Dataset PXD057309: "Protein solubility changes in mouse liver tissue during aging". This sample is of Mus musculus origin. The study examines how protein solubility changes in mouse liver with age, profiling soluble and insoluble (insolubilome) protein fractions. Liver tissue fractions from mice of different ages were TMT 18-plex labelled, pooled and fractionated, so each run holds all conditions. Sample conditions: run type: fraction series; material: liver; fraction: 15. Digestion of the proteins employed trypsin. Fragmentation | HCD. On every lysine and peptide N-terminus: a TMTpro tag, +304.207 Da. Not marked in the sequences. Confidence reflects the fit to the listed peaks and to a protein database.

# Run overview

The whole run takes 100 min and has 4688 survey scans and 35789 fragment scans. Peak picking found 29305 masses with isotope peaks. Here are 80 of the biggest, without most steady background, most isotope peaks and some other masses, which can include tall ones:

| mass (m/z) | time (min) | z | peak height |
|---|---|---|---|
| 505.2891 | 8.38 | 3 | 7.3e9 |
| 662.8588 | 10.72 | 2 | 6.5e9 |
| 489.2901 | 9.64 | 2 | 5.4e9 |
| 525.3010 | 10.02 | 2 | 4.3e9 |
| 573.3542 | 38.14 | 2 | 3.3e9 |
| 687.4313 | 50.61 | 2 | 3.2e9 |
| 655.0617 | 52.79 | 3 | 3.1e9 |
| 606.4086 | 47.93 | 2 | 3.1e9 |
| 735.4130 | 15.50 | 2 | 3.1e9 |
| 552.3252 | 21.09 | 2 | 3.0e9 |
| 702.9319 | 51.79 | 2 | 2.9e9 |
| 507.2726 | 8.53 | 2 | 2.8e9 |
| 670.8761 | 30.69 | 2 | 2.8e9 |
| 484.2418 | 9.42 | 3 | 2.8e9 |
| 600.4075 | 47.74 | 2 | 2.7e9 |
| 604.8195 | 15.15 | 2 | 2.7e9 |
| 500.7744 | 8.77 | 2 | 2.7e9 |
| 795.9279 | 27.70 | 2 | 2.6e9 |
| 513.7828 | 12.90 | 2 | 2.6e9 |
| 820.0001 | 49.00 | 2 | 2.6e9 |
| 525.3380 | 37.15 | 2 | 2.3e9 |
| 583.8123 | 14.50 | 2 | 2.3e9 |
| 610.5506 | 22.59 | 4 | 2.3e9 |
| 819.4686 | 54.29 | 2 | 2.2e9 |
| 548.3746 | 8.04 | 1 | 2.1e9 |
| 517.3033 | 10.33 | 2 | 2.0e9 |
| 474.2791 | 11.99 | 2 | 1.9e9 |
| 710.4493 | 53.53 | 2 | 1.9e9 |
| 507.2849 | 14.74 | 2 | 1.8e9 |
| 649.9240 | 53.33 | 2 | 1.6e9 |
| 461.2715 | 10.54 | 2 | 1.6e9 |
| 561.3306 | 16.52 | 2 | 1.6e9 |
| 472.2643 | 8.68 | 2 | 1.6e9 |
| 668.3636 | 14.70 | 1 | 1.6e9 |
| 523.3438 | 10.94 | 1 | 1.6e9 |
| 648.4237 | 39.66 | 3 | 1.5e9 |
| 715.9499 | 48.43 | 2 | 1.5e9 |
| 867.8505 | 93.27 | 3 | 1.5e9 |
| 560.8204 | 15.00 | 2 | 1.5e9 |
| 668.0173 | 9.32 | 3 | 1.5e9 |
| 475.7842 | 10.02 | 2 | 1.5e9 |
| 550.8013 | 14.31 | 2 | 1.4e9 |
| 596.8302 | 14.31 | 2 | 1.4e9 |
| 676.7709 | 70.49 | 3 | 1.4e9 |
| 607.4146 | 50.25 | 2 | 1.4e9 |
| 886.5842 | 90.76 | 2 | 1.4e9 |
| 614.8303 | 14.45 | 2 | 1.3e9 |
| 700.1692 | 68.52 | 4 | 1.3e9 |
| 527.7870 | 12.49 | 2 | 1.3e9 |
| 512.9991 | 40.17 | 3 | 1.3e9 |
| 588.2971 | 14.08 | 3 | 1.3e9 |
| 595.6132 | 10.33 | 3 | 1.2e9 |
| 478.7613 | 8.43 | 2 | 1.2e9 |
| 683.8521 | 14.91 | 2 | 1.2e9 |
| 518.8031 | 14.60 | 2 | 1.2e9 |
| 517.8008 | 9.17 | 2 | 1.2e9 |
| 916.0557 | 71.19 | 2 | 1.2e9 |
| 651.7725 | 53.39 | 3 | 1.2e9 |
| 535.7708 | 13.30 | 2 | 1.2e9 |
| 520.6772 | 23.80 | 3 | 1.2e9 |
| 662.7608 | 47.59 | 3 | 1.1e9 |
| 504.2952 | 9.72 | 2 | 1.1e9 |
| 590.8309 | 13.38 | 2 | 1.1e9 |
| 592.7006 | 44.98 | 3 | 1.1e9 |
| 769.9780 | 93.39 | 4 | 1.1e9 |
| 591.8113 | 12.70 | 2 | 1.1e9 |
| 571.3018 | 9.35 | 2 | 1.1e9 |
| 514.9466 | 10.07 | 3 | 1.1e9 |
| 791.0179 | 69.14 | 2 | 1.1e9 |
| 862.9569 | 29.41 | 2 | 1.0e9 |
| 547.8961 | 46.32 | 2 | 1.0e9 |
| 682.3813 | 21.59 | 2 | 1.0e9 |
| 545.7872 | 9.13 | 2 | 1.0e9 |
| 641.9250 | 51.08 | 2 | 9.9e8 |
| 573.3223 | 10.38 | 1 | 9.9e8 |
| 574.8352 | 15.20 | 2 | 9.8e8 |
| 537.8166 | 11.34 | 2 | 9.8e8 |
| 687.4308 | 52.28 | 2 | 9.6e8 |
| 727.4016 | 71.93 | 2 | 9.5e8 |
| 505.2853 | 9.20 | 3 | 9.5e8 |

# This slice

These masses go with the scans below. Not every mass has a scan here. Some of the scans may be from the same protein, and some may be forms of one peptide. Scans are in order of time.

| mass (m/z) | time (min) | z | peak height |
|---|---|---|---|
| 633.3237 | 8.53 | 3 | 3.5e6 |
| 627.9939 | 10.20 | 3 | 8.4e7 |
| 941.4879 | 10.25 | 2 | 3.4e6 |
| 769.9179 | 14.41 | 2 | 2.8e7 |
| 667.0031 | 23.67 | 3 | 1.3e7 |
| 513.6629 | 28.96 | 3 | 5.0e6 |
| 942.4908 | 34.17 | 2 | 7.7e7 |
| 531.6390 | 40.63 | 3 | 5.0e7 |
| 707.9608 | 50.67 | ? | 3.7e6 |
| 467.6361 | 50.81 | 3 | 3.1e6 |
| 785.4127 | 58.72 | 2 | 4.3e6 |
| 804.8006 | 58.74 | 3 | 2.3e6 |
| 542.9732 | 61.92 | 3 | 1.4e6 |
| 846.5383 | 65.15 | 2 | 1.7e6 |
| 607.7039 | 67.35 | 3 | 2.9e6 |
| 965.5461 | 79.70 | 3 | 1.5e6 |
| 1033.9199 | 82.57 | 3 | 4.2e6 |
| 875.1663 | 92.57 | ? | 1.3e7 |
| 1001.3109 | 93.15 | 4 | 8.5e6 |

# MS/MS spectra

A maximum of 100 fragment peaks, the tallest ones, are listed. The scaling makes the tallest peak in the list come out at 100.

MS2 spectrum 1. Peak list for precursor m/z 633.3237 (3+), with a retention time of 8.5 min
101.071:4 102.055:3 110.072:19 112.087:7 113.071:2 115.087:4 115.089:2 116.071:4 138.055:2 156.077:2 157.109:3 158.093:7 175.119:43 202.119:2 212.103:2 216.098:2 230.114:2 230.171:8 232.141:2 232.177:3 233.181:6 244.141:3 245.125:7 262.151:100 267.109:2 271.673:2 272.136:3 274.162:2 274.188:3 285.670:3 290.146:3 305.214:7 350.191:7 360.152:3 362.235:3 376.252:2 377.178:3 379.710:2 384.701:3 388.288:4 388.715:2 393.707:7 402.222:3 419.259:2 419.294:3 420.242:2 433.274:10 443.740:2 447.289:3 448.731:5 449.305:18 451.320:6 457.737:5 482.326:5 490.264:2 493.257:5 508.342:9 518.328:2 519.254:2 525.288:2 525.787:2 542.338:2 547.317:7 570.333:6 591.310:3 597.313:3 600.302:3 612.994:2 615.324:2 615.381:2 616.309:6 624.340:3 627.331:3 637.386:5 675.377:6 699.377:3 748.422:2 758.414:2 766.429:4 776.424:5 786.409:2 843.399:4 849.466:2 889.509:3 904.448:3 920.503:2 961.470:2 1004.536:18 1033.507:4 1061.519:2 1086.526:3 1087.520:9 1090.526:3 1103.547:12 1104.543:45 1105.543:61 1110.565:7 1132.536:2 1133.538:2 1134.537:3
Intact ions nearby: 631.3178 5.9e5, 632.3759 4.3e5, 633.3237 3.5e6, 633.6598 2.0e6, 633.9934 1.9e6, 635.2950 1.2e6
Fragment matches: [(451.32, "y(1) +K"), (508.34, "y(2) +G"), (637.39, "y(3) +E"), (766.43, "y(4) +E"), (600.30, "y(8)++"), (433.27, "b(1) +Q"), (570.33, "b(2) +H"), (285.67, "b(2)++"), (699.38, "b(3) +E"), (350.19, "b(3)++"), (786.41, "b(4) +S"), (393.71, "b(4)++"), (457.74, "b(5)++ +Q"), (493.26, "b(6)++ +A"), (1132.54, "b(7) +M[Oxidation]"), (748.42, "y(4)-H2O"), (849.47, "y(5)-CH4SO"), (920.50, "y(6)-CH4SO"), (384.70, "b(4)-H2O++"), (448.73, "b(5)-H2O++"), (542.34, "a(2)"), (758.41, "a(4)"), (1104.54, "a(7)"), (101.07, "imm Q"), (102.06, "imm E"), (110.07, "imm H"), (305.21, "cleaved tag"), (1105.54, "a(7) iso1"), (1133.54, "b(7) iso1"), (1134.54, "b(7) iso2")]
Interpretation: QHESQAM[Oxidation]EEGK (99%)
Source protein: Peptidyl-prolyl cis-trans isomerase FKBP5 (Fkbp5, Q64378)

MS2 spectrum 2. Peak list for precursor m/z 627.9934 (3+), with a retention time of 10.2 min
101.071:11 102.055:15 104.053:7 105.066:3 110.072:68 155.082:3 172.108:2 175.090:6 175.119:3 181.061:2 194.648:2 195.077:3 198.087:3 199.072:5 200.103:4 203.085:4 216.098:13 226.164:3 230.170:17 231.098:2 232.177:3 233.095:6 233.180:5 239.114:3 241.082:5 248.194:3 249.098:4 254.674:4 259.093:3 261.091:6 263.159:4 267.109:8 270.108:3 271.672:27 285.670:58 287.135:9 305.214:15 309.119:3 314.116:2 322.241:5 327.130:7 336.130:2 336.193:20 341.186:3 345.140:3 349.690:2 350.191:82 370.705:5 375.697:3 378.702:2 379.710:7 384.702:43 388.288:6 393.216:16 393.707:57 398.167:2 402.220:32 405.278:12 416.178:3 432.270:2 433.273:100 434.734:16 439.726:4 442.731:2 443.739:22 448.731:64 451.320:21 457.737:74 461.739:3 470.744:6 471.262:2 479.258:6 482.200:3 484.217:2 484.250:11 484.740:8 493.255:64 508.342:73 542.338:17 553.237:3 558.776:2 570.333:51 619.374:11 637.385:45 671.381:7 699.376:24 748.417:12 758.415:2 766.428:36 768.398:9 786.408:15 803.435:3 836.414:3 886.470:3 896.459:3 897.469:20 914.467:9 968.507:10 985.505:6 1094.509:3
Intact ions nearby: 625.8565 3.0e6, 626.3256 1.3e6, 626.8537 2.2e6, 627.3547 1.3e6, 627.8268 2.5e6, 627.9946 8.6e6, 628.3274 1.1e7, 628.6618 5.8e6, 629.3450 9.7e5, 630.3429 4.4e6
Against scan 1, the neutral mass is about 15.99 Da lighter. Recurring here: scan 1's b(4), b(4)++, b(5)++, b(6)++, y(1), y(2), y(3) and y(4).
Fragment matches: [(451.32, "y(1) +K"), (226.16, "y(1)++"), (508.34, "y(2) +G"), (254.67, "y(2)++"), (637.39, "y(3) +E"), (766.43, "y(4) +E"), (897.47, "y(5) +M"), (968.51, "y(6) +A"), (433.27, "b(1) +Q"), (570.33, "b(2) +H"), (285.67, "b(2)++"), (699.38, "b(3) +E"), (350.19, "b(3)++"), (786.41, "b(4) +S"), (393.71, "b(4)++"), (914.47, "b(5) +Q"), (457.74, "b(5)++"), (985.51, "b(6) +A"), (493.26, "b(6)++"), (558.78, "b(7)++ +M"), (619.37, "y(3)-H2O"), (748.42, "y(4)-H2O"), (341.19, "b(3)-H2O++"), (768.40, "b(4)-H2O"), (384.70, "b(4)-H2O++"), (896.46, "b(5)-H2O"), (448.73, "b(5)-H2O++"), (484.25, "b(6)-H2O++"), (484.74, "b(6)-NH3++"), (405.28, "a(1)"), (542.34, "a(2)"), (671.38, "a(3)"), (758.42, "a(4)"), (886.47, "a(5)"), (172.11, "int(QA-CO)"), (175.09, "int(AM-CO)"), (198.09, "int(SQ-H2O)"), (200.10, "int(QA)"), (203.09, "int(AM)"), (216.10, "int(SQ)"), (231.10, "int(EE-CO)"), (233.10, "int(ME-CO)"), (239.11, "int(HE-CO)"), (241.08, "int(EE-H2O)"), (249.10, "int(HE-H2O)"), (259.09, "int(EE)"), (261.09, "int(ME)"), (267.11, "int(HE)"), (287.14, "int(SQA)"), (327.13, "int(ESQ-H2O)"), (345.14, "int(ESQ)"), (416.18, "int(ESQA)"), (482.20, "int(HESQ)"), (101.07, "imm Q"), (102.06, "imm E"), (104.05, "imm M"), (110.07, "imm H"), (305.21, "cleaved tag")]
Interpretation: QHESQAMEEGK (99%)
Source protein: Peptidyl-prolyl cis-trans isomerase FKBP5 (Fkbp5, Q64378)

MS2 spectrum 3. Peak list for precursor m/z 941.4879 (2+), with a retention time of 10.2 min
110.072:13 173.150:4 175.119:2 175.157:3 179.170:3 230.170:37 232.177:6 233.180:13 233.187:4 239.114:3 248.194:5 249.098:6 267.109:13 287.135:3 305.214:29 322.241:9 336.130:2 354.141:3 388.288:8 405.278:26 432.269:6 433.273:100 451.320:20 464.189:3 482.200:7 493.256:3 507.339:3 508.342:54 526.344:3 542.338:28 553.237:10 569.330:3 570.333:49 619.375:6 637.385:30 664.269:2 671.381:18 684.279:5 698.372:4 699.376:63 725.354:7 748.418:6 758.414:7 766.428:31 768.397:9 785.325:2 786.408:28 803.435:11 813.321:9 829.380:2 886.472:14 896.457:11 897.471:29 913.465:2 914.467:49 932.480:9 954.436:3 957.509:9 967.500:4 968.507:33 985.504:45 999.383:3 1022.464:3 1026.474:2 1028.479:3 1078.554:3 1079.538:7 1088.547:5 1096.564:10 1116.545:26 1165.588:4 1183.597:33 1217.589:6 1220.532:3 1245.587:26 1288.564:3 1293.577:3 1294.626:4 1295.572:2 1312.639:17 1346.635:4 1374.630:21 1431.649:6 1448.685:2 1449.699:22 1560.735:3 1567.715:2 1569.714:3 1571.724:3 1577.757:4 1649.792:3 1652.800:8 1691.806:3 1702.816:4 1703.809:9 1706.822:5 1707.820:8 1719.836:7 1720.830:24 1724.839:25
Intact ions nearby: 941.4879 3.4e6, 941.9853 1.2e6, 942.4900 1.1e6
The same neutral mass as scan 2, at another charge and at about the same time. Shared peaks include that scan's b(6), b(6)++, y(1), y(2), y(3), y(4), y(5) and y(6).
Fragment matches: [(451.32, "y(1) +K"), (508.34, "y(2) +G"), (637.39, "y(3) +E"), (766.43, "y(4) +E"), (897.47, "y(5) +M"), (968.51, "y(6) +A"), (1096.56, "y(7) +Q"), (1183.60, "y(8) +S"), (1312.64, "y(9) +E"), (1449.70, "y(10) +H"), (725.35, "y(10)++"), (433.27, "b(1) +Q"), (570.33, "b(2) +H"), (699.38, "b(3) +E"), (786.41, "b(4) +S"), (914.47, "b(5) +Q"), (985.50, "b(6) +A"), (493.26, "b(6)++"), (1116.55, "b(7) +M"), (1245.59, "b(8) +E"), (1374.63, "b(9) +E"), (1431.65, "b(10) +G"), (619.38, "y(3)-H2O"), (748.42, "y(4)-H2O"), (1078.55, "y(7)-H2O"), (1079.54, "y(7)-NH3"), (1165.59, "y(8)-H2O"), (1294.63, "y(9)-H2O"), (768.40, "b(4)-H2O"), (896.46, "b(5)-H2O"), (967.50, "b(6)-H2O"), (405.28, "a(1)"), (542.34, "a(2)"), (671.38, "a(3)"), (758.41, "a(4)"), (886.47, "a(5)"), (957.51, "a(6)"), (1088.55, "a(7)"), (1217.59, "a(8)"), (1346.64, "a(9)"), (932.48, "parent-H2O++"), (239.11, "int(HE-CO)"), (249.10, "int(HE-H2O)"), (267.11, "int(HE)"), (287.14, "int(SQA)"), (336.13, "int(HES-H2O)"), (354.14, "int(HES)"), (482.20, "int(HESQ)"), (110.07, "imm H"), (305.21, "cleaved tag")]
Interpretation: QHESQAMEEGK (99%)
Source protein: Peptidyl-prolyl cis-trans isomerase FKBP5 (Fkbp5, Q64378)

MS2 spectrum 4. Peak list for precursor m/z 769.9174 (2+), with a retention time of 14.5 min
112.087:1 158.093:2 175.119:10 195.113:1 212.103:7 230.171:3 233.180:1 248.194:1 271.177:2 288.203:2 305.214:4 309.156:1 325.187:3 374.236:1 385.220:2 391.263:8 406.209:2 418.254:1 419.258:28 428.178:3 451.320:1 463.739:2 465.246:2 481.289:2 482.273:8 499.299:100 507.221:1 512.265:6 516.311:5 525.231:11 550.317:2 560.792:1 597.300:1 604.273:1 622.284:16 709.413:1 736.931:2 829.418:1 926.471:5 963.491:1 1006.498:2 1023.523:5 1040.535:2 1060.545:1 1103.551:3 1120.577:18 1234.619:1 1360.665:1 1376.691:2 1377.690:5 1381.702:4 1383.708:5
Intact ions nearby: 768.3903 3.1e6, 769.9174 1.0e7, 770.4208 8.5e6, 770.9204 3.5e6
Fragment matches: [(175.12, "y(1) +R"), (288.20, "y(2) +L"), (499.30, "y(4) +PN"), (829.42, "y(7) +NTD"), (926.47, "y(8) +P"), (463.74, "y(8)++"), (1023.52, "y(9) +P"), (512.27, "y(9)++"), (1120.58, "y(10) +P"), (560.79, "y(10)++"), (419.26, "b(1) +N"), (516.31, "b(2) +P"), (1040.54, "b(7)"), (158.09, "y(1)-NH3"), (271.18, "y(2)-NH3"), (385.22, "y(3)-NH3"), (481.29, "y(4)-H2O"), (482.27, "y(4)-NH3"), (597.30, "y(5)-NH3"), (406.21, "y(7)-H2O++"), (1006.50, "y(9)-NH3"), (1103.55, "y(10)-NH3"), (391.26, "a(1)"), (195.11, "int(PP)"), (212.10, "int(PN)"), (309.16, "int(PPN)"), (325.19, "int(PNL)"), (428.18, "int(PNTD)"), (525.23, "int(PPNTD)"), (622.28, "int(PPPNTD)"), (112.09, "imm R-NH3"), (305.21, "cleaved tag")]
Interpretation: NPPPNTDPNLR (99%)
Source protein: Far upstream element (FUSE) binding protein 3 (Fubp3, Q3TIX6)

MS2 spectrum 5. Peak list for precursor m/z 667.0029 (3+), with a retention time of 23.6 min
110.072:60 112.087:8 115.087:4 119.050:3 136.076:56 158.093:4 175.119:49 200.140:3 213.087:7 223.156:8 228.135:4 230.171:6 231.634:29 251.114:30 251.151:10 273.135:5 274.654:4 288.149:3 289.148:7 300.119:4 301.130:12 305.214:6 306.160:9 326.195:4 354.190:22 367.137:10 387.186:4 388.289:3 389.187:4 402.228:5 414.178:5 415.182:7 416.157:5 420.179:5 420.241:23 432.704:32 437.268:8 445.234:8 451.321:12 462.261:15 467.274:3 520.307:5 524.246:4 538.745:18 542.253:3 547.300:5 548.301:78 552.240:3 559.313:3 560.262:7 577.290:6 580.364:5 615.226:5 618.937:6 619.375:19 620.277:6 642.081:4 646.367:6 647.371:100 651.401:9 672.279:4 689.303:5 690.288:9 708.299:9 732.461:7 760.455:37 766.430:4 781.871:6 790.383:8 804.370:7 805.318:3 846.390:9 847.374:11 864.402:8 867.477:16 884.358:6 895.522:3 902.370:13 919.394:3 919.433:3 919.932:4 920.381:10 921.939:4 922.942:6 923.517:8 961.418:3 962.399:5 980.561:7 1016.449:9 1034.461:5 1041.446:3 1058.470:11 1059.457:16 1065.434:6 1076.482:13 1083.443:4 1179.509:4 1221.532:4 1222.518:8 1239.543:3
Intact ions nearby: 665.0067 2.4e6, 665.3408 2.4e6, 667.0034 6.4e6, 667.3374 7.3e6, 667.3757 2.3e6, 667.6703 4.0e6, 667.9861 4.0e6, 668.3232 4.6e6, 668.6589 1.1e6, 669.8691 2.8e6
Fragment matches: [(175.12, "y(1) +R"), (462.26, "y(3) +MR"), (231.63, "y(3)++"), (577.29, "y(4) +D"), (289.15, "y(4)++"), (389.19, "y(6)++ +AE"), (864.40, "y(7) +S"), (432.70, "y(7)++"), (1076.48, "y(9) +PD"), (538.75, "y(9)++"), (1239.54, "y(10) +Y"), (620.28, "y(10)++"), (790.38, "y(13)++ +QVI"), (420.24, "b(1) +D"), (548.30, "b(2) +Q"), (647.37, "b(3) +V"), (760.46, "b(4) +I"), (923.52, "b(5) +Y"), (158.09, "y(1)-NH3"), (445.23, "y(3)-NH3"), (560.26, "y(4)-NH3"), (689.30, "y(5)-NH3"), (846.39, "y(7)-H2O"), (847.37, "y(7)-NH3"), (961.42, "y(8)-H2O"), (962.40, "y(8)-NH3"), (1058.47, "y(9)-H2O"), (1059.46, "y(9)-NH3"), (1221.53, "y(10)-H2O"), (1222.52, "y(10)-NH3"), (781.87, "y(13)-NH3++"), (520.31, "a(2)"), (619.38, "a(3)"), (732.46, "a(4)"), (895.52, "a(5)"), (200.14, "int(QV-CO)"), (213.09, "int(PD)"), (228.14, "int(QV)"), (288.15, "int(MR)"), (300.12, "int(PDS)"), (615.23, "int(PDSAED)"), (112.09, "imm R-NH3"), (136.08, "imm Y"), (305.21, "cleaved tag")]
Interpretation: DQVIYPDSAEDMRR (99%)
Source protein: ATP-binding cassette sub-family D member 1 (Abcd1, P48410)

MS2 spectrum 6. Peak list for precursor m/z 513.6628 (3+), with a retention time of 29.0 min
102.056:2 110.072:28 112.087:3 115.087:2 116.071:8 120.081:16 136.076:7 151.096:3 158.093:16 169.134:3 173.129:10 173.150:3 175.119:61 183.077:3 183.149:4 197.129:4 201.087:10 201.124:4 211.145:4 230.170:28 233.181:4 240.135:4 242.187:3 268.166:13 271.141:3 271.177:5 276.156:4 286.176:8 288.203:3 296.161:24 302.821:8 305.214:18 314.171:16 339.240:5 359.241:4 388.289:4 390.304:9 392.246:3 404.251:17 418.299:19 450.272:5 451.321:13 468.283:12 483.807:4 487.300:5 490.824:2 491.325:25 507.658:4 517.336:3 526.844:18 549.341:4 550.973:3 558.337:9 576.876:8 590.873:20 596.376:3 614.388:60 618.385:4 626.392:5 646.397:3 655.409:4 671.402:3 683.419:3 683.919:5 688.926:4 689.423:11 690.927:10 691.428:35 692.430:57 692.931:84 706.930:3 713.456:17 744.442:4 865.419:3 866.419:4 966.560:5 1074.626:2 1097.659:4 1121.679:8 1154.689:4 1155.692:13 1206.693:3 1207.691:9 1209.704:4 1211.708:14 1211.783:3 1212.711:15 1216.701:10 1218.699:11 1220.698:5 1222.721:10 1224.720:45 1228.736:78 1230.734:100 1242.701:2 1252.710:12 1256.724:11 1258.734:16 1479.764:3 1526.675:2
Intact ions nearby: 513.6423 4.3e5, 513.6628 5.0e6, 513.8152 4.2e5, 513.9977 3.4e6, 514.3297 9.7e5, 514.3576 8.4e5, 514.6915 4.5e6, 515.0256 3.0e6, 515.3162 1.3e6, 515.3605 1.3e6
Fragment matches: [(175.12, "y(1) +R"), (288.20, "y(2) +L"), (359.24, "y(3) +A"), (487.30, "y(4) +Q"), (558.34, "y(5) +A"), (1121.68, "y(7) +MK"), (418.30, "b(1) +I"), (549.34, "b(2) +M"), (491.33, "b(3)++ +K"), (526.84, "b(4)++ +A"), (590.87, "b(5)++ +Q"), (626.39, "b(6)++ +A"), (158.09, "y(1)-NH3"), (271.18, "y(2)-NH3"), (390.30, "a(1)"), (507.66, "parent-H2O+++"), (112.09, "imm R-NH3"), (305.21, "cleaved tag")]
Interpretation: IMKAQALR (99%)
Source protein: Heat shock protein HSP 90-alpha (Hsp90aa1, P07901) (or a close relative)

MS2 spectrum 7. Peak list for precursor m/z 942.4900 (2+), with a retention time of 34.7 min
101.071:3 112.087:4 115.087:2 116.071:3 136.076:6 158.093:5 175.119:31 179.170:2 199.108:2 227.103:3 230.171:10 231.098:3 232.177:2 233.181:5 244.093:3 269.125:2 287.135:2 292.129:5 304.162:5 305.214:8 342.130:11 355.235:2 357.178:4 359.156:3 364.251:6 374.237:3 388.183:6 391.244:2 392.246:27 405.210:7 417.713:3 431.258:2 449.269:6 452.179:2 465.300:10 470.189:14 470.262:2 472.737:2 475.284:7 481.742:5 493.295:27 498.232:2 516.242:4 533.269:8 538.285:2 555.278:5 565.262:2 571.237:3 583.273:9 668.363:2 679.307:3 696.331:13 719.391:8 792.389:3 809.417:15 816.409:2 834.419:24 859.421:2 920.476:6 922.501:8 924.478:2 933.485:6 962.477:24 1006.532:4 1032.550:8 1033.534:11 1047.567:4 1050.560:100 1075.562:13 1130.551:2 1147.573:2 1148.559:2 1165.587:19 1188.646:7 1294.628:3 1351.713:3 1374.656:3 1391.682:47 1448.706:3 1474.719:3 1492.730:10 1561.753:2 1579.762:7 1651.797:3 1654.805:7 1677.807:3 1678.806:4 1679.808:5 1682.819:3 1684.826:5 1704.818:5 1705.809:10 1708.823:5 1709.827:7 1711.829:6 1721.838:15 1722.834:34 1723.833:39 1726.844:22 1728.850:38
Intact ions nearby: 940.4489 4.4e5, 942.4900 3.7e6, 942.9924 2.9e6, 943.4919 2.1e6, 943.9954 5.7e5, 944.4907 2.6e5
Fragment matches: [(175.12, "y(1) +R"), (304.16, "y(2) +E"), (405.21, "y(3) +T"), (533.27, "y(4) +Q"), (696.33, "y(5) +Y"), (809.42, "y(6) +L"), (922.50, "y(7) +I"), (1050.56, "y(8) +Q"), (1165.59, "y(9) +D"), (1294.63, "y(10) +E"), (1391.68, "y(11) +P"), (1492.73, "y(12) +T"), (392.25, "b(1) +S"), (493.30, "b(2) +T"), (719.39, "b(4) +PE"), (834.42, "b(5) +D"), (962.48, "b(6) +Q"), (1075.56, "b(7) +I"), (1188.65, "b(8) +L"), (1351.71, "b(9) +Y"), (158.09, "y(1)-NH3"), (287.14, "y(2)-NH3"), (388.18, "y(3)-NH3"), (516.24, "y(4)-NH3"), (679.31, "y(5)-NH3"), (792.39, "y(6)-NH3"), (1032.55, "y(8)-H2O"), (1033.53, "y(8)-NH3"), (1147.57, "y(9)-H2O"), (1148.56, "y(9)-NH3"), (1374.66, "y(11)-NH3"), (1474.72, "y(12)-H2O"), (475.28, "b(2)-H2O"), (816.41, "b(5)-H2O"), (364.25, "a(1)"), (465.30, "a(2)"), (1047.57, "a(7)"), (933.49, "parent-H2O++"), (199.11, "int(TP)"), (227.10, "int(PE)"), (231.10, "int(TE)"), (244.09, "int(DQ)"), (292.13, "int(YQ)"), (342.13, "int(PED)"), (355.24, "int(QIL)"), (357.18, "int(DQI)"), (359.16, "int(QTE)"), (470.19, "int(PEDQ)"), (470.26, "int(DQIL)"), (583.27, "int(PEDQI)"), (101.07, "imm Q"), (112.09, "imm R-NH3"), (136.08, "imm Y"), (305.21, "cleaved tag")]
Interpretation: STPEDQILYQTER (99%)
Source protein: Malectin (Mlec, Q6ZQI3)

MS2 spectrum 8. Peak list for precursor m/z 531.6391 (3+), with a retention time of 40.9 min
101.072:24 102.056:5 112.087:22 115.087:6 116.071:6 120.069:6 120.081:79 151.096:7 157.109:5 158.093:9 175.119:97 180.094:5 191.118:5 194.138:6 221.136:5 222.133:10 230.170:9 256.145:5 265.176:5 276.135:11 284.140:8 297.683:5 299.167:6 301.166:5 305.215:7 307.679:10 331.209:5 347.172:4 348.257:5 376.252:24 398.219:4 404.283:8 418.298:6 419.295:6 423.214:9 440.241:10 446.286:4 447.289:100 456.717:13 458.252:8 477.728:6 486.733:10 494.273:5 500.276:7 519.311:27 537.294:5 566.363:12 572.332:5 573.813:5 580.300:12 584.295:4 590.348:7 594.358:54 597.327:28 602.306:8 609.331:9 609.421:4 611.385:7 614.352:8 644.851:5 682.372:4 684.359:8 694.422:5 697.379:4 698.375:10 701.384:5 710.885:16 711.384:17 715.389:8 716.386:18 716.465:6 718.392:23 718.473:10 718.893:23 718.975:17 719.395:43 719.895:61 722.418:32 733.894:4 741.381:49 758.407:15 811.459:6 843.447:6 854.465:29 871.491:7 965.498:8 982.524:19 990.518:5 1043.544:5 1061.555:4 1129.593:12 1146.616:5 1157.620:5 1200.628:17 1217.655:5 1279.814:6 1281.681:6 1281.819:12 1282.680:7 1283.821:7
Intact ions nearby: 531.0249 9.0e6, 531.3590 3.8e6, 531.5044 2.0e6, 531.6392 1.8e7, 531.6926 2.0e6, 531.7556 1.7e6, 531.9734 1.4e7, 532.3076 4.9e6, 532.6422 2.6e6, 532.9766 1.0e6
Fragment matches: [(175.12, "y(1) +R"), (614.35, "y(4) +PWR"), (307.68, "y(4)++"), (701.38, "y(5) +S"), (758.41, "y(6) +G"), (871.49, "y(7) +L"), (500.28, "y(8)++ +Q"), (1146.62, "y(9) +F"), (573.81, "y(9)++"), (1217.66, "y(10) +A"), (609.33, "y(10)++"), (376.25, "b(1) +A"), (447.29, "b(2) +A"), (594.36, "b(3) +F"), (722.42, "b(4) +Q"), (157.11, "y(1)-H2O"), (158.09, "y(1)-NH3"), (597.33, "y(4)-NH3"), (299.17, "y(4)-NH3++"), (684.36, "y(5)-NH3"), (741.38, "y(6)-NH3"), (854.47, "y(7)-NH3"), (982.52, "y(8)-NH3"), (1129.59, "y(9)-NH3"), (1200.63, "y(10)-NH3"), (348.26, "a(1)"), (419.30, "a(2)"), (566.36, "a(3)"), (694.42, "a(4)"), (256.15, "int(PW-CO)"), (276.14, "int(FQ)"), (284.14, "int(PW)"), (347.17, "int(AFQ)"), (440.24, "int(PWR)"), (101.07, "imm Q"), (112.09, "imm R-NH3"), (120.08, "imm F"), (305.22, "cleaved tag")]
Interpretation: AAFQLGSPWRR (99%)
Source protein: Aldehyde dehydrogenase, mitochondrial (Aldh2, P47738)

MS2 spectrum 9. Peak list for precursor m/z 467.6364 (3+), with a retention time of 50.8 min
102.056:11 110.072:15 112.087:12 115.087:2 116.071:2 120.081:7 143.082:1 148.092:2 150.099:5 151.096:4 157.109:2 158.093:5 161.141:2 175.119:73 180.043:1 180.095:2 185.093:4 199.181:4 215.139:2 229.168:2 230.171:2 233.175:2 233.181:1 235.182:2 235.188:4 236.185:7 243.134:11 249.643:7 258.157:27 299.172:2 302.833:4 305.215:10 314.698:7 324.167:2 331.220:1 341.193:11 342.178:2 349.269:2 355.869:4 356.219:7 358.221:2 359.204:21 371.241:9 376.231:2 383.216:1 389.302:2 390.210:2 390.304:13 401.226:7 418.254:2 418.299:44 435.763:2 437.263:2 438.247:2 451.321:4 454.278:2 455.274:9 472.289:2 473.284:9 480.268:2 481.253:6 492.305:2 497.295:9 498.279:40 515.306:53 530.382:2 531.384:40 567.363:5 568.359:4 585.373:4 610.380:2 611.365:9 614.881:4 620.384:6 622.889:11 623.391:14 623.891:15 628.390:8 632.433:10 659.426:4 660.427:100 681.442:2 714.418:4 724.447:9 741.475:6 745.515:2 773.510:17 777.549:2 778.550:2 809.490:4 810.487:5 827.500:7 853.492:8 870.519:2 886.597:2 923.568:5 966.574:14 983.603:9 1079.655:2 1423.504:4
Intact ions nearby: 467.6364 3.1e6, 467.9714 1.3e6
Fragment matches: [(175.12, "y(1) +R"), (331.22, "y(2) +R"), (418.25, "y(3) +S"), (515.31, "y(4) +P"), (258.16, "y(4)++"), (628.39, "y(5) +L"), (314.70, "y(5)++"), (741.48, "y(6) +L"), (371.24, "y(6)++"), (870.52, "y(7) +E"), (435.76, "y(7)++"), (983.60, "y(8) +L"), (492.31, "y(8)++"), (418.30, "b(1) +I"), (531.38, "b(2) +L"), (660.43, "b(3) +E"), (773.51, "b(4) +L"), (886.60, "b(5) +L"), (157.11, "y(1)-H2O"), (158.09, "y(1)-NH3"), (401.23, "y(3)-NH3"), (497.30, "y(4)-H2O"), (498.28, "y(4)-NH3"), (249.64, "y(4)-NH3++"), (610.38, "y(5)-H2O"), (611.37, "y(5)-NH3"), (724.45, "y(6)-NH3"), (853.49, "y(7)-NH3"), (966.57, "y(8)-NH3"), (390.30, "a(1)"), (632.43, "a(3)"), (745.52, "a(4)"), (185.09, "int(PS)"), (215.14, "int(LE-CO)"), (243.13, "int(LE)"), (341.19, "int(PSR)"), (356.22, "int(LEL)"), (454.28, "int(LPSR)"), (102.06, "imm E"), (112.09, "imm R-NH3"), (305.22, "cleaved tag")]
Interpretation: ILELLPSRR (99%)
Source protein: rRNA methyltransferase 2, mitochondrial (Mrm2, Q9CPY0)

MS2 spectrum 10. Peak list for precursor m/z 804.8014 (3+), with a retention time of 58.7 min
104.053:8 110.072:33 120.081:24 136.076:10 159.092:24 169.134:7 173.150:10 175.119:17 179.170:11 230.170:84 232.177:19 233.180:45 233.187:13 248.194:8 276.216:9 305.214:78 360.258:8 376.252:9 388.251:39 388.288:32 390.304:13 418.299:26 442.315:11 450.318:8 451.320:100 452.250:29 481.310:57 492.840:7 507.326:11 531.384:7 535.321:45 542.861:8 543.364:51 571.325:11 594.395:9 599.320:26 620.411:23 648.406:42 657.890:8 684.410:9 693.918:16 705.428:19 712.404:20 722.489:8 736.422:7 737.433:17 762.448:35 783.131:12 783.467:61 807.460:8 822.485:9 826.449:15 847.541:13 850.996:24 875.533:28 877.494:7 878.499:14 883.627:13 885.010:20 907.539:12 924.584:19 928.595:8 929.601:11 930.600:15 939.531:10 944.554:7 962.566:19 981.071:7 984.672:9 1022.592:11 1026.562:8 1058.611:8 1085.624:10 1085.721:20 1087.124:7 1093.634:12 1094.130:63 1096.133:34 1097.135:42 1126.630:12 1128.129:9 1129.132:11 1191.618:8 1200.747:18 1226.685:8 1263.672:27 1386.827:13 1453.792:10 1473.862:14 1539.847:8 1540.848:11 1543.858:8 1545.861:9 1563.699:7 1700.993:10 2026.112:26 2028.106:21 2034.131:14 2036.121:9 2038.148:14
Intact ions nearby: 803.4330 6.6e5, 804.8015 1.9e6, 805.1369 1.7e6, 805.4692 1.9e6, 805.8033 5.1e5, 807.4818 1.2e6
Fragment matches: [(451.32, "y(1) +K"), (883.63, "y(2) +K"), (442.32, "y(2)++"), (984.67, "y(3) +T"), (492.84, "y(3)++"), (1085.72, "y(4) +T"), (543.36, "y(4)++"), (1200.75, "y(5) +D"), (1386.83, "y(6) +W"), (693.92, "y(6)++"), (1473.86, "y(7) +S"), (737.43, "y(7)++"), (822.49, "y(9)++ +GL"), (1700.99, "y(10) +G"), (851.00, "y(10)++"), (907.54, "y(11)++ +I"), (981.07, "y(12)++ +F"), (452.25, "b(1) +M[Oxidation]"), (599.32, "b(2) +F"), (712.40, "b(3) +I"), (826.45, "b(5) +GG"), (939.53, "b(6) +L"), (1026.56, "b(7) +S"), (535.32, "b(2)-CH4SO"), (648.41, "b(3)-CH4SO"), (705.43, "b(4)-CH4SO"), (762.45, "b(5)-CH4SO"), (875.53, "b(6)-CH4SO"), (962.57, "b(7)-CH4SO"), (1263.67, "b(9)-CH4SO"), (571.33, "a(2)"), (684.41, "a(3)"), (783.47, "parent-CH4SO+++"), (104.05, "imm M"), (120.08, "imm F"), (159.09, "imm W"), (305.21, "cleaved tag")]
Interpretation: M[Oxidation]FIGGLSWDTTKK (99%)
Source protein: Heterogeneous nuclear ribonucleoprotein D0 (Hnrnpd, Q60668)

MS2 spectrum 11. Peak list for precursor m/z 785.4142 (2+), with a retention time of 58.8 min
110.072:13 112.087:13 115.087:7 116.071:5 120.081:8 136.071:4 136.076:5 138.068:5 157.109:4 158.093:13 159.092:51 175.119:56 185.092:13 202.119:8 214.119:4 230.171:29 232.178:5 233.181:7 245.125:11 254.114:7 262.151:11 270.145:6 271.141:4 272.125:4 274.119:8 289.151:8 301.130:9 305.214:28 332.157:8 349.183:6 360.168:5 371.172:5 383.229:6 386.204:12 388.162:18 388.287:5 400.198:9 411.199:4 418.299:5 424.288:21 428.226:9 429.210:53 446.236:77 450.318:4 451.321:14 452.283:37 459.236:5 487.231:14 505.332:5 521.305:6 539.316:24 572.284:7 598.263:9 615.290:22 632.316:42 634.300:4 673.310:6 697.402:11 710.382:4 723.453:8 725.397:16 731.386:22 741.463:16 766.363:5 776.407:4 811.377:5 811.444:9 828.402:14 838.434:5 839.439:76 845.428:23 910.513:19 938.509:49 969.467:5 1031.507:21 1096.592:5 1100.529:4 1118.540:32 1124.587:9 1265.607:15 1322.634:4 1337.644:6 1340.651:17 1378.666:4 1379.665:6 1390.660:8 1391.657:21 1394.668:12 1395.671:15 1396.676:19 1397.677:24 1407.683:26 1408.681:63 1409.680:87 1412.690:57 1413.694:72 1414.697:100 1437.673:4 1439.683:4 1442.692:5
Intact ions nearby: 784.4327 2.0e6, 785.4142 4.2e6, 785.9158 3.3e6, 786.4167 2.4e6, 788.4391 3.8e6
Fragment matches: [(175.12, "y(1) +R"), (262.15, "y(2) +S"), (349.18, "y(3) +S"), (446.24, "y(4) +P"), (632.32, "y(5) +W"), (731.39, "y(6) +V"), (845.43, "y(7) +N"), (1031.51, "y(8) +W"), (1118.54, "y(9) +S"), (452.28, "b(1) +F"), (539.32, "b(2) +S"), (725.40, "b(3) +W"), (839.44, "b(4) +N"), (938.51, "b(5) +V"), (1124.59, "b(6) +W"), (157.11, "y(1)-H2O"), (158.09, "y(1)-NH3"), (245.13, "y(2)-NH3"), (332.16, "y(3)-NH3"), (428.23, "y(4)-H2O"), (429.21, "y(4)-NH3"), (615.29, "y(5)-NH3"), (828.40, "y(7)-NH3"), (1100.53, "y(9)-H2O"), (521.31, "b(2)-H2O"), (1378.67, "b(9)-NH3"), (424.29, "a(1)"), (697.40, "a(3)"), (811.44, "a(4)"), (910.51, "a(5)"), (1096.59, "a(6)"), (776.41, "parent-H2O++"), (185.09, "int(PS)"), (214.12, "int(NV)"), (254.11, "int(PSS-H2O)"), (272.13, "int(PSS)"), (274.12, "int(SW)"), (301.13, "int(WN)"), (371.17, "int(WPS)"), (388.16, "int(SWN)"), (400.20, "int(WNV)"), (487.23, "int(SWNV)"), (112.09, "imm R-NH3"), (120.08, "imm F"), (159.09, "imm W"), (305.21, "cleaved tag"), (1379.67, "b(9)-NH3 iso1")]
Interpretation: FSWNVWPSSR (99%)
Source protein: Protein transport protein Sec23A (Sec23a, Q01405) (or a close relative)

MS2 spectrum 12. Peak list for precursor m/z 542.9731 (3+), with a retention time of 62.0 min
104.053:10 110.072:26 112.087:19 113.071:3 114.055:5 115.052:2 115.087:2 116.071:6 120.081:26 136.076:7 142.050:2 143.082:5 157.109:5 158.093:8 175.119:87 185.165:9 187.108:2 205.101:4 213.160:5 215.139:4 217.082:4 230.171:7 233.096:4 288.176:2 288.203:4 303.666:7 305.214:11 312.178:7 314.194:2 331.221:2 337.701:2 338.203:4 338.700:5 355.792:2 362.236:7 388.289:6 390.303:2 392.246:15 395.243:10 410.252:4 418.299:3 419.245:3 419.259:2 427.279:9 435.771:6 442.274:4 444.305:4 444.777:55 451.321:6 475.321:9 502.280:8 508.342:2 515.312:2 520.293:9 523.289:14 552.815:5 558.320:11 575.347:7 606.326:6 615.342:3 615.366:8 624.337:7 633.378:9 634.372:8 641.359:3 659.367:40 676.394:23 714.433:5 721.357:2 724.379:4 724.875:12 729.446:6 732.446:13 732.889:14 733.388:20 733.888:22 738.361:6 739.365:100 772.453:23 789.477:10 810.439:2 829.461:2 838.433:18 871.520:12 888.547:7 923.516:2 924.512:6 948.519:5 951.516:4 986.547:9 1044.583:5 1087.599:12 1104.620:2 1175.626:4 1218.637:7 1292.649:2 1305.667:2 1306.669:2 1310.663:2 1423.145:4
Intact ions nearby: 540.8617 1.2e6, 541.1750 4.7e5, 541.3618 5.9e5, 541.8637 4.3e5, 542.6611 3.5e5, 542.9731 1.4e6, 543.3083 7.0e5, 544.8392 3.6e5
Fragment matches: [(175.12, "y(1) +R"), (331.22, "y(2) +R"), (444.31, "y(3) +L"), (575.35, "y(4) +M"), (288.18, "y(4)++"), (676.39, "y(5) +T"), (338.70, "y(5)++"), (789.48, "y(6) +L"), (395.24, "y(6)++"), (888.55, "y(7) +V"), (444.78, "y(7)++"), (1104.62, "y(9) +TD"), (552.82, "y(9)++"), (392.25, "b(1) +S"), (523.29, "b(2) +M"), (624.34, "b(3) +T"), (739.37, "b(4) +D"), (838.43, "b(5) +V"), (951.52, "b(6) +L"), (157.11, "y(1)-H2O"), (158.09, "y(1)-NH3"), (314.19, "y(2)-NH3"), (427.28, "y(3)-NH3"), (558.32, "y(4)-NH3"), (659.37, "y(5)-NH3"), (772.45, "y(6)-NH3"), (871.52, "y(7)-NH3"), (435.77, "y(7)-H2O++"), (986.55, "y(8)-NH3"), (1087.60, "y(9)-NH3"), (1218.64, "y(10)-NH3"), (606.33, "b(3)-H2O"), (721.36, "b(4)-H2O"), (810.44, "a(5)"), (923.52, "a(6)"), (185.17, "int(VL-CO)"), (205.10, "int(MT-CO)"), (213.16, "int(VL)"), (215.14, "int(LT)"), (217.08, "int(TD)"), (233.10, "int(MT)"), (502.28, "int(TMLR)"), (104.05, "imm M"), (112.09, "imm R-NH3"), (305.21, "cleaved tag")]
Interpretation: SMTDVLTMLRR (99%)
Source protein: Sickle tail protein (Skt, A2AQ25)

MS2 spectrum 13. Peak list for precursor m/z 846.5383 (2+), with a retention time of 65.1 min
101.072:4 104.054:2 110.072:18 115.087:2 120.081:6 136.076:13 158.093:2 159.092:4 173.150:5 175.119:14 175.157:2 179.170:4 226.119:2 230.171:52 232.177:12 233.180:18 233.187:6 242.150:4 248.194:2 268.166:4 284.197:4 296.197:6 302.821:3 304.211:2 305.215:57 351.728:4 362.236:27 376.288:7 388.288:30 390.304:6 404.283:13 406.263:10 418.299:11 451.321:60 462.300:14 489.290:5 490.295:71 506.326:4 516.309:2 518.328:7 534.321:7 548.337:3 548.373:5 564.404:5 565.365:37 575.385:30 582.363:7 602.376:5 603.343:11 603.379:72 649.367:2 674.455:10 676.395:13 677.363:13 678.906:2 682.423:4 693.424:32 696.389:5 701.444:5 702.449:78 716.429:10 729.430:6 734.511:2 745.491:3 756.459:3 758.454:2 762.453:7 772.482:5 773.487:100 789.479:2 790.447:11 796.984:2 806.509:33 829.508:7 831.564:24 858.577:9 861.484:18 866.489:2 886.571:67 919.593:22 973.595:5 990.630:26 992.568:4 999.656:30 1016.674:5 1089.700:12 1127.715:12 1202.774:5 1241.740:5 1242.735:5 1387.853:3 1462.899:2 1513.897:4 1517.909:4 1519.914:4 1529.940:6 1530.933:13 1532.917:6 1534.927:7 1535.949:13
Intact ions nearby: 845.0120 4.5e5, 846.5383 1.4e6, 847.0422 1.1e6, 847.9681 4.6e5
Fragment matches: [(451.32, "y(1) +K"), (565.37, "y(2) +N"), (693.42, "y(3) +Q"), (806.51, "y(4) +L"), (919.59, "y(5) +L"), (990.63, "y(6) +A"), (1089.70, "y(7) +V"), (1202.77, "y(8) +I"), (362.24, "b(1) +G"), (490.30, "b(2) +Q"), (603.38, "b(3) +I"), (702.45, "b(4) +V"), (773.49, "b(5) +A"), (886.57, "b(6) +L"), (999.66, "b(7) +L"), (1127.72, "b(8) +Q"), (548.34, "y(2)-NH3"), (676.40, "y(3)-NH3"), (789.48, "y(4)-NH3"), (973.60, "y(6)-NH3"), (756.46, "b(5)-NH3"), (462.30, "a(2)"), (575.39, "a(3)"), (674.46, "a(4)"), (745.49, "a(5)"), (858.58, "a(6)"), (242.15, "int(QI)"), (284.20, "int(IVA)"), (101.07, "imm Q"), (305.22, "cleaved tag")]
Interpretation: GQIVALLQNK (99%)
Source protein: Rho guanine nucleotide exchange factor 37 (Arhgef37, A1IGU4)

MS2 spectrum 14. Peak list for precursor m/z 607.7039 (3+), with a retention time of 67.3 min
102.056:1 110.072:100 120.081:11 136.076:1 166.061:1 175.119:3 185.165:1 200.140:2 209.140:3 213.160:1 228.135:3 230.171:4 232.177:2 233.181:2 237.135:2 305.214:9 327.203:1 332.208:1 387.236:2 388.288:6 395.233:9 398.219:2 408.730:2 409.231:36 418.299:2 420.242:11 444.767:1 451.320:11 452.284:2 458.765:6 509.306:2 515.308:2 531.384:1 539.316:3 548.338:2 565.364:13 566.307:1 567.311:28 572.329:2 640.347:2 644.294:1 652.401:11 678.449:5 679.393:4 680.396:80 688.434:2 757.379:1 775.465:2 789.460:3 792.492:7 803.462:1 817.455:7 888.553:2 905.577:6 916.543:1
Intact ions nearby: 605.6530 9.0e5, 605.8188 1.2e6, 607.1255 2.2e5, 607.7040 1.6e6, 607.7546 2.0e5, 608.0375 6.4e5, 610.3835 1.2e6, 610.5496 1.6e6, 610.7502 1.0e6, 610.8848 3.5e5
Fragment matches: [(451.32, "y(1) +K"), (565.36, "y(2) +N"), (678.45, "y(3) +L"), (792.49, "y(4) +N"), (905.58, "y(5) +L"), (420.24, "b(1) +D"), (567.31, "b(2) +F"), (680.40, "b(3) +L"), (817.46, "b(4) +H"), (409.23, "b(4)++"), (458.77, "b(5)++ +V"), (515.31, "b(6)++ +L"), (572.33, "b(7)++ +N"), (548.34, "y(2)-NH3"), (775.47, "y(4)-NH3"), (888.55, "y(5)-NH3"), (539.32, "a(2)"), (652.40, "a(3)"), (789.46, "a(4)"), (185.17, "int(VL-CO)"), (200.14, "int(LN-CO)"), (209.14, "int(HV-CO)"), (213.16, "int(VL)"), (228.14, "int(LN)"), (237.14, "int(HV)"), (327.20, "int(VLN)"), (398.22, "int(FLH)"), (110.07, "imm H"), (120.08, "imm F"), (305.21, "cleaved tag")]
Interpretation: DFLHVLNLNK (99%)
Source protein: Nuclear prelamin A recognition factor (Narf, Q9CYQ7)

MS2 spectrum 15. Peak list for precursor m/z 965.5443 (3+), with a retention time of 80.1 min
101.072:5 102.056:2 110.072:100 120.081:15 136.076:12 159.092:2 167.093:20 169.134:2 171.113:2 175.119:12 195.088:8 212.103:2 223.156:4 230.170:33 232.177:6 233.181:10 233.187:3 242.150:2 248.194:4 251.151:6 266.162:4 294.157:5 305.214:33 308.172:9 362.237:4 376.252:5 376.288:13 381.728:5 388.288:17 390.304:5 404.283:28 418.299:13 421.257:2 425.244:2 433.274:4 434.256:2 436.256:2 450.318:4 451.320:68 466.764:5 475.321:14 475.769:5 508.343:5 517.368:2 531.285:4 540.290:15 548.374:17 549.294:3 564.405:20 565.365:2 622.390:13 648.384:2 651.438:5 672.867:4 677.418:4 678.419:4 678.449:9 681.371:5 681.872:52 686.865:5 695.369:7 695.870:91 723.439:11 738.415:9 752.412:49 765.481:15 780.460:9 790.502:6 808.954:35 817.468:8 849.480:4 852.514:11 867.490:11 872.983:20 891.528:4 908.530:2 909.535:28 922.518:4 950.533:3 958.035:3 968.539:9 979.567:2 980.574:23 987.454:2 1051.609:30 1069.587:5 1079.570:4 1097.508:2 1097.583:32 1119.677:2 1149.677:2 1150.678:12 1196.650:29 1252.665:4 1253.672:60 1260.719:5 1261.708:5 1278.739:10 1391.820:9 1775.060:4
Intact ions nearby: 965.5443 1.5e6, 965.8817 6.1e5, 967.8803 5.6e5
Fragment matches: [(451.32, "y(1) +K"), (564.41, "y(2) +L"), (678.45, "y(3) +N"), (765.48, "y(4) +S"), (852.51, "y(5) +S"), (909.54, "y(6) +G"), (980.57, "y(7) +A"), (1051.61, "y(8) +A"), (1150.68, "y(9) +V"), (1278.74, "y(10) +Q"), (1391.82, "y(11) +I"), (404.28, "b(1) +V"), (475.32, "b(2) +A"), (622.39, "b(3) +F"), (723.44, "b(4) +T"), (780.46, "b(5) +G"), (867.49, "b(6) +S"), (968.54, "b(7) +T"), (1097.58, "b(8) +E"), (1196.65, "b(9) +V"), (1253.67, "b(10) +G"), (695.87, "b(11)++ +H"), (752.41, "b(12)++ +L"), (808.95, "b(13)++ +I"), (872.98, "b(14)++ +Q"), (922.52, "b(15)++ +V"), (958.04, "b(16)++ +A"), (891.53, "y(6)-H2O"), (1260.72, "y(10)-H2O"), (1261.71, "y(10)-NH3"), (849.48, "b(6)-H2O"), (950.53, "b(7)-H2O"), (1079.57, "b(8)-H2O"), (686.87, "b(11)-H2O++"), (376.29, "a(1)"), (1069.59, "a(8)"), (167.09, "int(GH-CO)"), (171.11, "int(VA)"), (195.09, "int(GH)"), (223.16, "int(HL-CO)"), (242.15, "int(IQ)"), (251.15, "int(HL)"), (294.16, "int(VGH)"), (308.17, "int(GHL)"), (421.26, "int(GHLI)"), (101.07, "imm Q"), (102.06, "imm E"), (110.07, "imm H"), (120.08, "imm F"), (305.21, "cleaved tag")]
Interpretation: VAFTGSTEVGHLIQVAAGSSNLK (90%)
Source protein: Aldehyde dehydrogenase, mitochondrial (Aldh2, P47738)

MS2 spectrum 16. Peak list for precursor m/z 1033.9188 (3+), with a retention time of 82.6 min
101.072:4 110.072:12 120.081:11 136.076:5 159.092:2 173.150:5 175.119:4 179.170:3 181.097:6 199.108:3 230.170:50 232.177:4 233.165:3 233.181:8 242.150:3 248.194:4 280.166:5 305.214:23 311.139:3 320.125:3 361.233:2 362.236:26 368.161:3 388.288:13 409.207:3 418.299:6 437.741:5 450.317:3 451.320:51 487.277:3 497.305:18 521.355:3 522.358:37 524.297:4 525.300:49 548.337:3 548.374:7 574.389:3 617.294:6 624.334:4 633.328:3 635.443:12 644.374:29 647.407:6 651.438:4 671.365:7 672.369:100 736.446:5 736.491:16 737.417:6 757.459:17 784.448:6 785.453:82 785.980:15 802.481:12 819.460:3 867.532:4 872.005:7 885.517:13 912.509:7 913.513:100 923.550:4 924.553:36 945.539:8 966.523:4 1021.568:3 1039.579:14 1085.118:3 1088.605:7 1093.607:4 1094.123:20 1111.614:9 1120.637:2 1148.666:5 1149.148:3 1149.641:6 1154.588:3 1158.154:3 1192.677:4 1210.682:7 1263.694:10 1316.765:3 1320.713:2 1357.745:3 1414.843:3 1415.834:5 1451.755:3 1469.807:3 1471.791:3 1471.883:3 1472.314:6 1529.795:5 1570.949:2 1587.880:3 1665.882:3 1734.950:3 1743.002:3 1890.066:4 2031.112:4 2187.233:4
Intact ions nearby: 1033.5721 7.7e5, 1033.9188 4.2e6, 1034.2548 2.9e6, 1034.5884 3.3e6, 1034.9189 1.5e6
Fragment matches: [(451.32, "y(1) +K"), (522.36, "y(2) +A"), (635.44, "y(3) +I"), (736.49, "y(4) +T"), (867.53, "y(5) +M"), (924.55, "y(6) +G"), (1039.58, "y(7) +D"), (1471.88, "y(8) +K"), (736.45, "y(8)++"), (1570.95, "y(9) +V"), (785.98, "y(9)++"), (1743.00, "y(11) +GD"), (872.01, "y(11)++"), (1890.07, "y(12) +F"), (945.54, "y(12)++"), (2187.23, "y(15) +PTV"), (1094.12, "y(15)++"), (1158.15, "y(16)++ +Q"), (362.24, "b(1) +G"), (525.30, "b(2) +Y"), (672.37, "b(3) +F"), (785.45, "b(4) +I"), (913.51, "b(5) +Q"), (1111.61, "b(7) +PT"), (1210.68, "b(8) +V"), (1357.75, "b(9) +F"), (1529.80, "b(11) +GD"), (1088.61, "b(14)++ +VKD"), (1021.57, "y(7)-H2O"), (1085.12, "y(15)-H2O++"), (1149.15, "y(16)-H2O++"), (1149.64, "y(16)-NH3++"), (1093.61, "b(7)-H2O"), (1192.68, "b(8)-H2O"), (497.31, "a(2)"), (644.37, "a(3)"), (757.46, "a(4)"), (885.52, "a(5)"), (181.10, "int(PT-H2O)"), (199.11, "int(PT)"), (242.15, "int(IQ)"), (311.14, "int(YF)"), (320.13, "int(FGD)"), (548.34, "int(KD)"), (617.29, "int(PTVFGD)"), (647.41, "int(DVK)"), (101.07, "imm Q"), (120.08, "imm F"), (136.08, "imm Y"), (305.21, "cleaved tag")]
Interpretation: GYFIQPTVFGDVKDGMTIAK (99%)
Source protein: Aldehyde dehydrogenase, mitochondrial (Aldh2, P47738)

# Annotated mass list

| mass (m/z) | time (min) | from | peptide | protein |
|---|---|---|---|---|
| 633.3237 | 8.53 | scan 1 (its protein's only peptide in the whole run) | QHESQAM[Oxidation]EEGK | Fkbp5 (rests on one peptide) |
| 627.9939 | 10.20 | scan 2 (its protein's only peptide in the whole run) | QHESQAMEEGK | Fkbp5 (rests on one peptide) |
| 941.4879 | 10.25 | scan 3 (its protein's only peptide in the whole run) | QHESQAMEEGK | Fkbp5 (rests on one peptide) |
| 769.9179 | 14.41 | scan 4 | NPPPNTDPNLR | Fubp3 |
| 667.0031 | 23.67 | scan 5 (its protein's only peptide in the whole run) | DQVIYPDSAEDMRR | Abcd1 (rests on one peptide) |
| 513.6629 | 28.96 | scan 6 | IMKAQALR | Hsp90aa1 (or a close relative) |
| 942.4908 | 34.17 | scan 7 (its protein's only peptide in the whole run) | STPEDQILYQTER | Mlec (rests on one peptide) |
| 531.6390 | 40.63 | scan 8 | AAFQLGSPWRR | Aldh2 |
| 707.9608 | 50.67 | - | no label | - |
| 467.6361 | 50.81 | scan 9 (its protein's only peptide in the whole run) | ILELLPSRR | Mrm2 (rests on one peptide) |
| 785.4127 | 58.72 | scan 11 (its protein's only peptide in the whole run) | FSWNVWPSSR | Sec23a (or a close relative) (rests on one peptide) |
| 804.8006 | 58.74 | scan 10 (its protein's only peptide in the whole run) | M[Oxidation]FIGGLSWDTTKK | Hnrnpd (rests on one peptide) |
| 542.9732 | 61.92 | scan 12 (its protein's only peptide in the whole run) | SMTDVLTMLRR | Skt (rests on one peptide) |
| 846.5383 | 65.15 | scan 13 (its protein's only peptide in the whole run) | GQIVALLQNK | Arhgef37 (rests on one peptide) |
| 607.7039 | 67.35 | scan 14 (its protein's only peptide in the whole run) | DFLHVLNLNK | Narf (rests on one peptide) |
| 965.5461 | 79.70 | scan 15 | VAFTGSTEVGHLIQVAAGSSNLK | Aldh2 |
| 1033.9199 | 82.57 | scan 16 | GYFIQPTVFGDVKDGMTIAK | Aldh2 |
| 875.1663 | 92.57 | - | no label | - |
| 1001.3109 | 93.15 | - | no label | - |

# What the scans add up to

- Scans 8, 15 and 16: 3 peptides of Aldehyde dehydrogenase, mitochondrial (Aldh2, P47738). These scans cover residues 87-97, 260-282 and 397-416 of its 519 residues.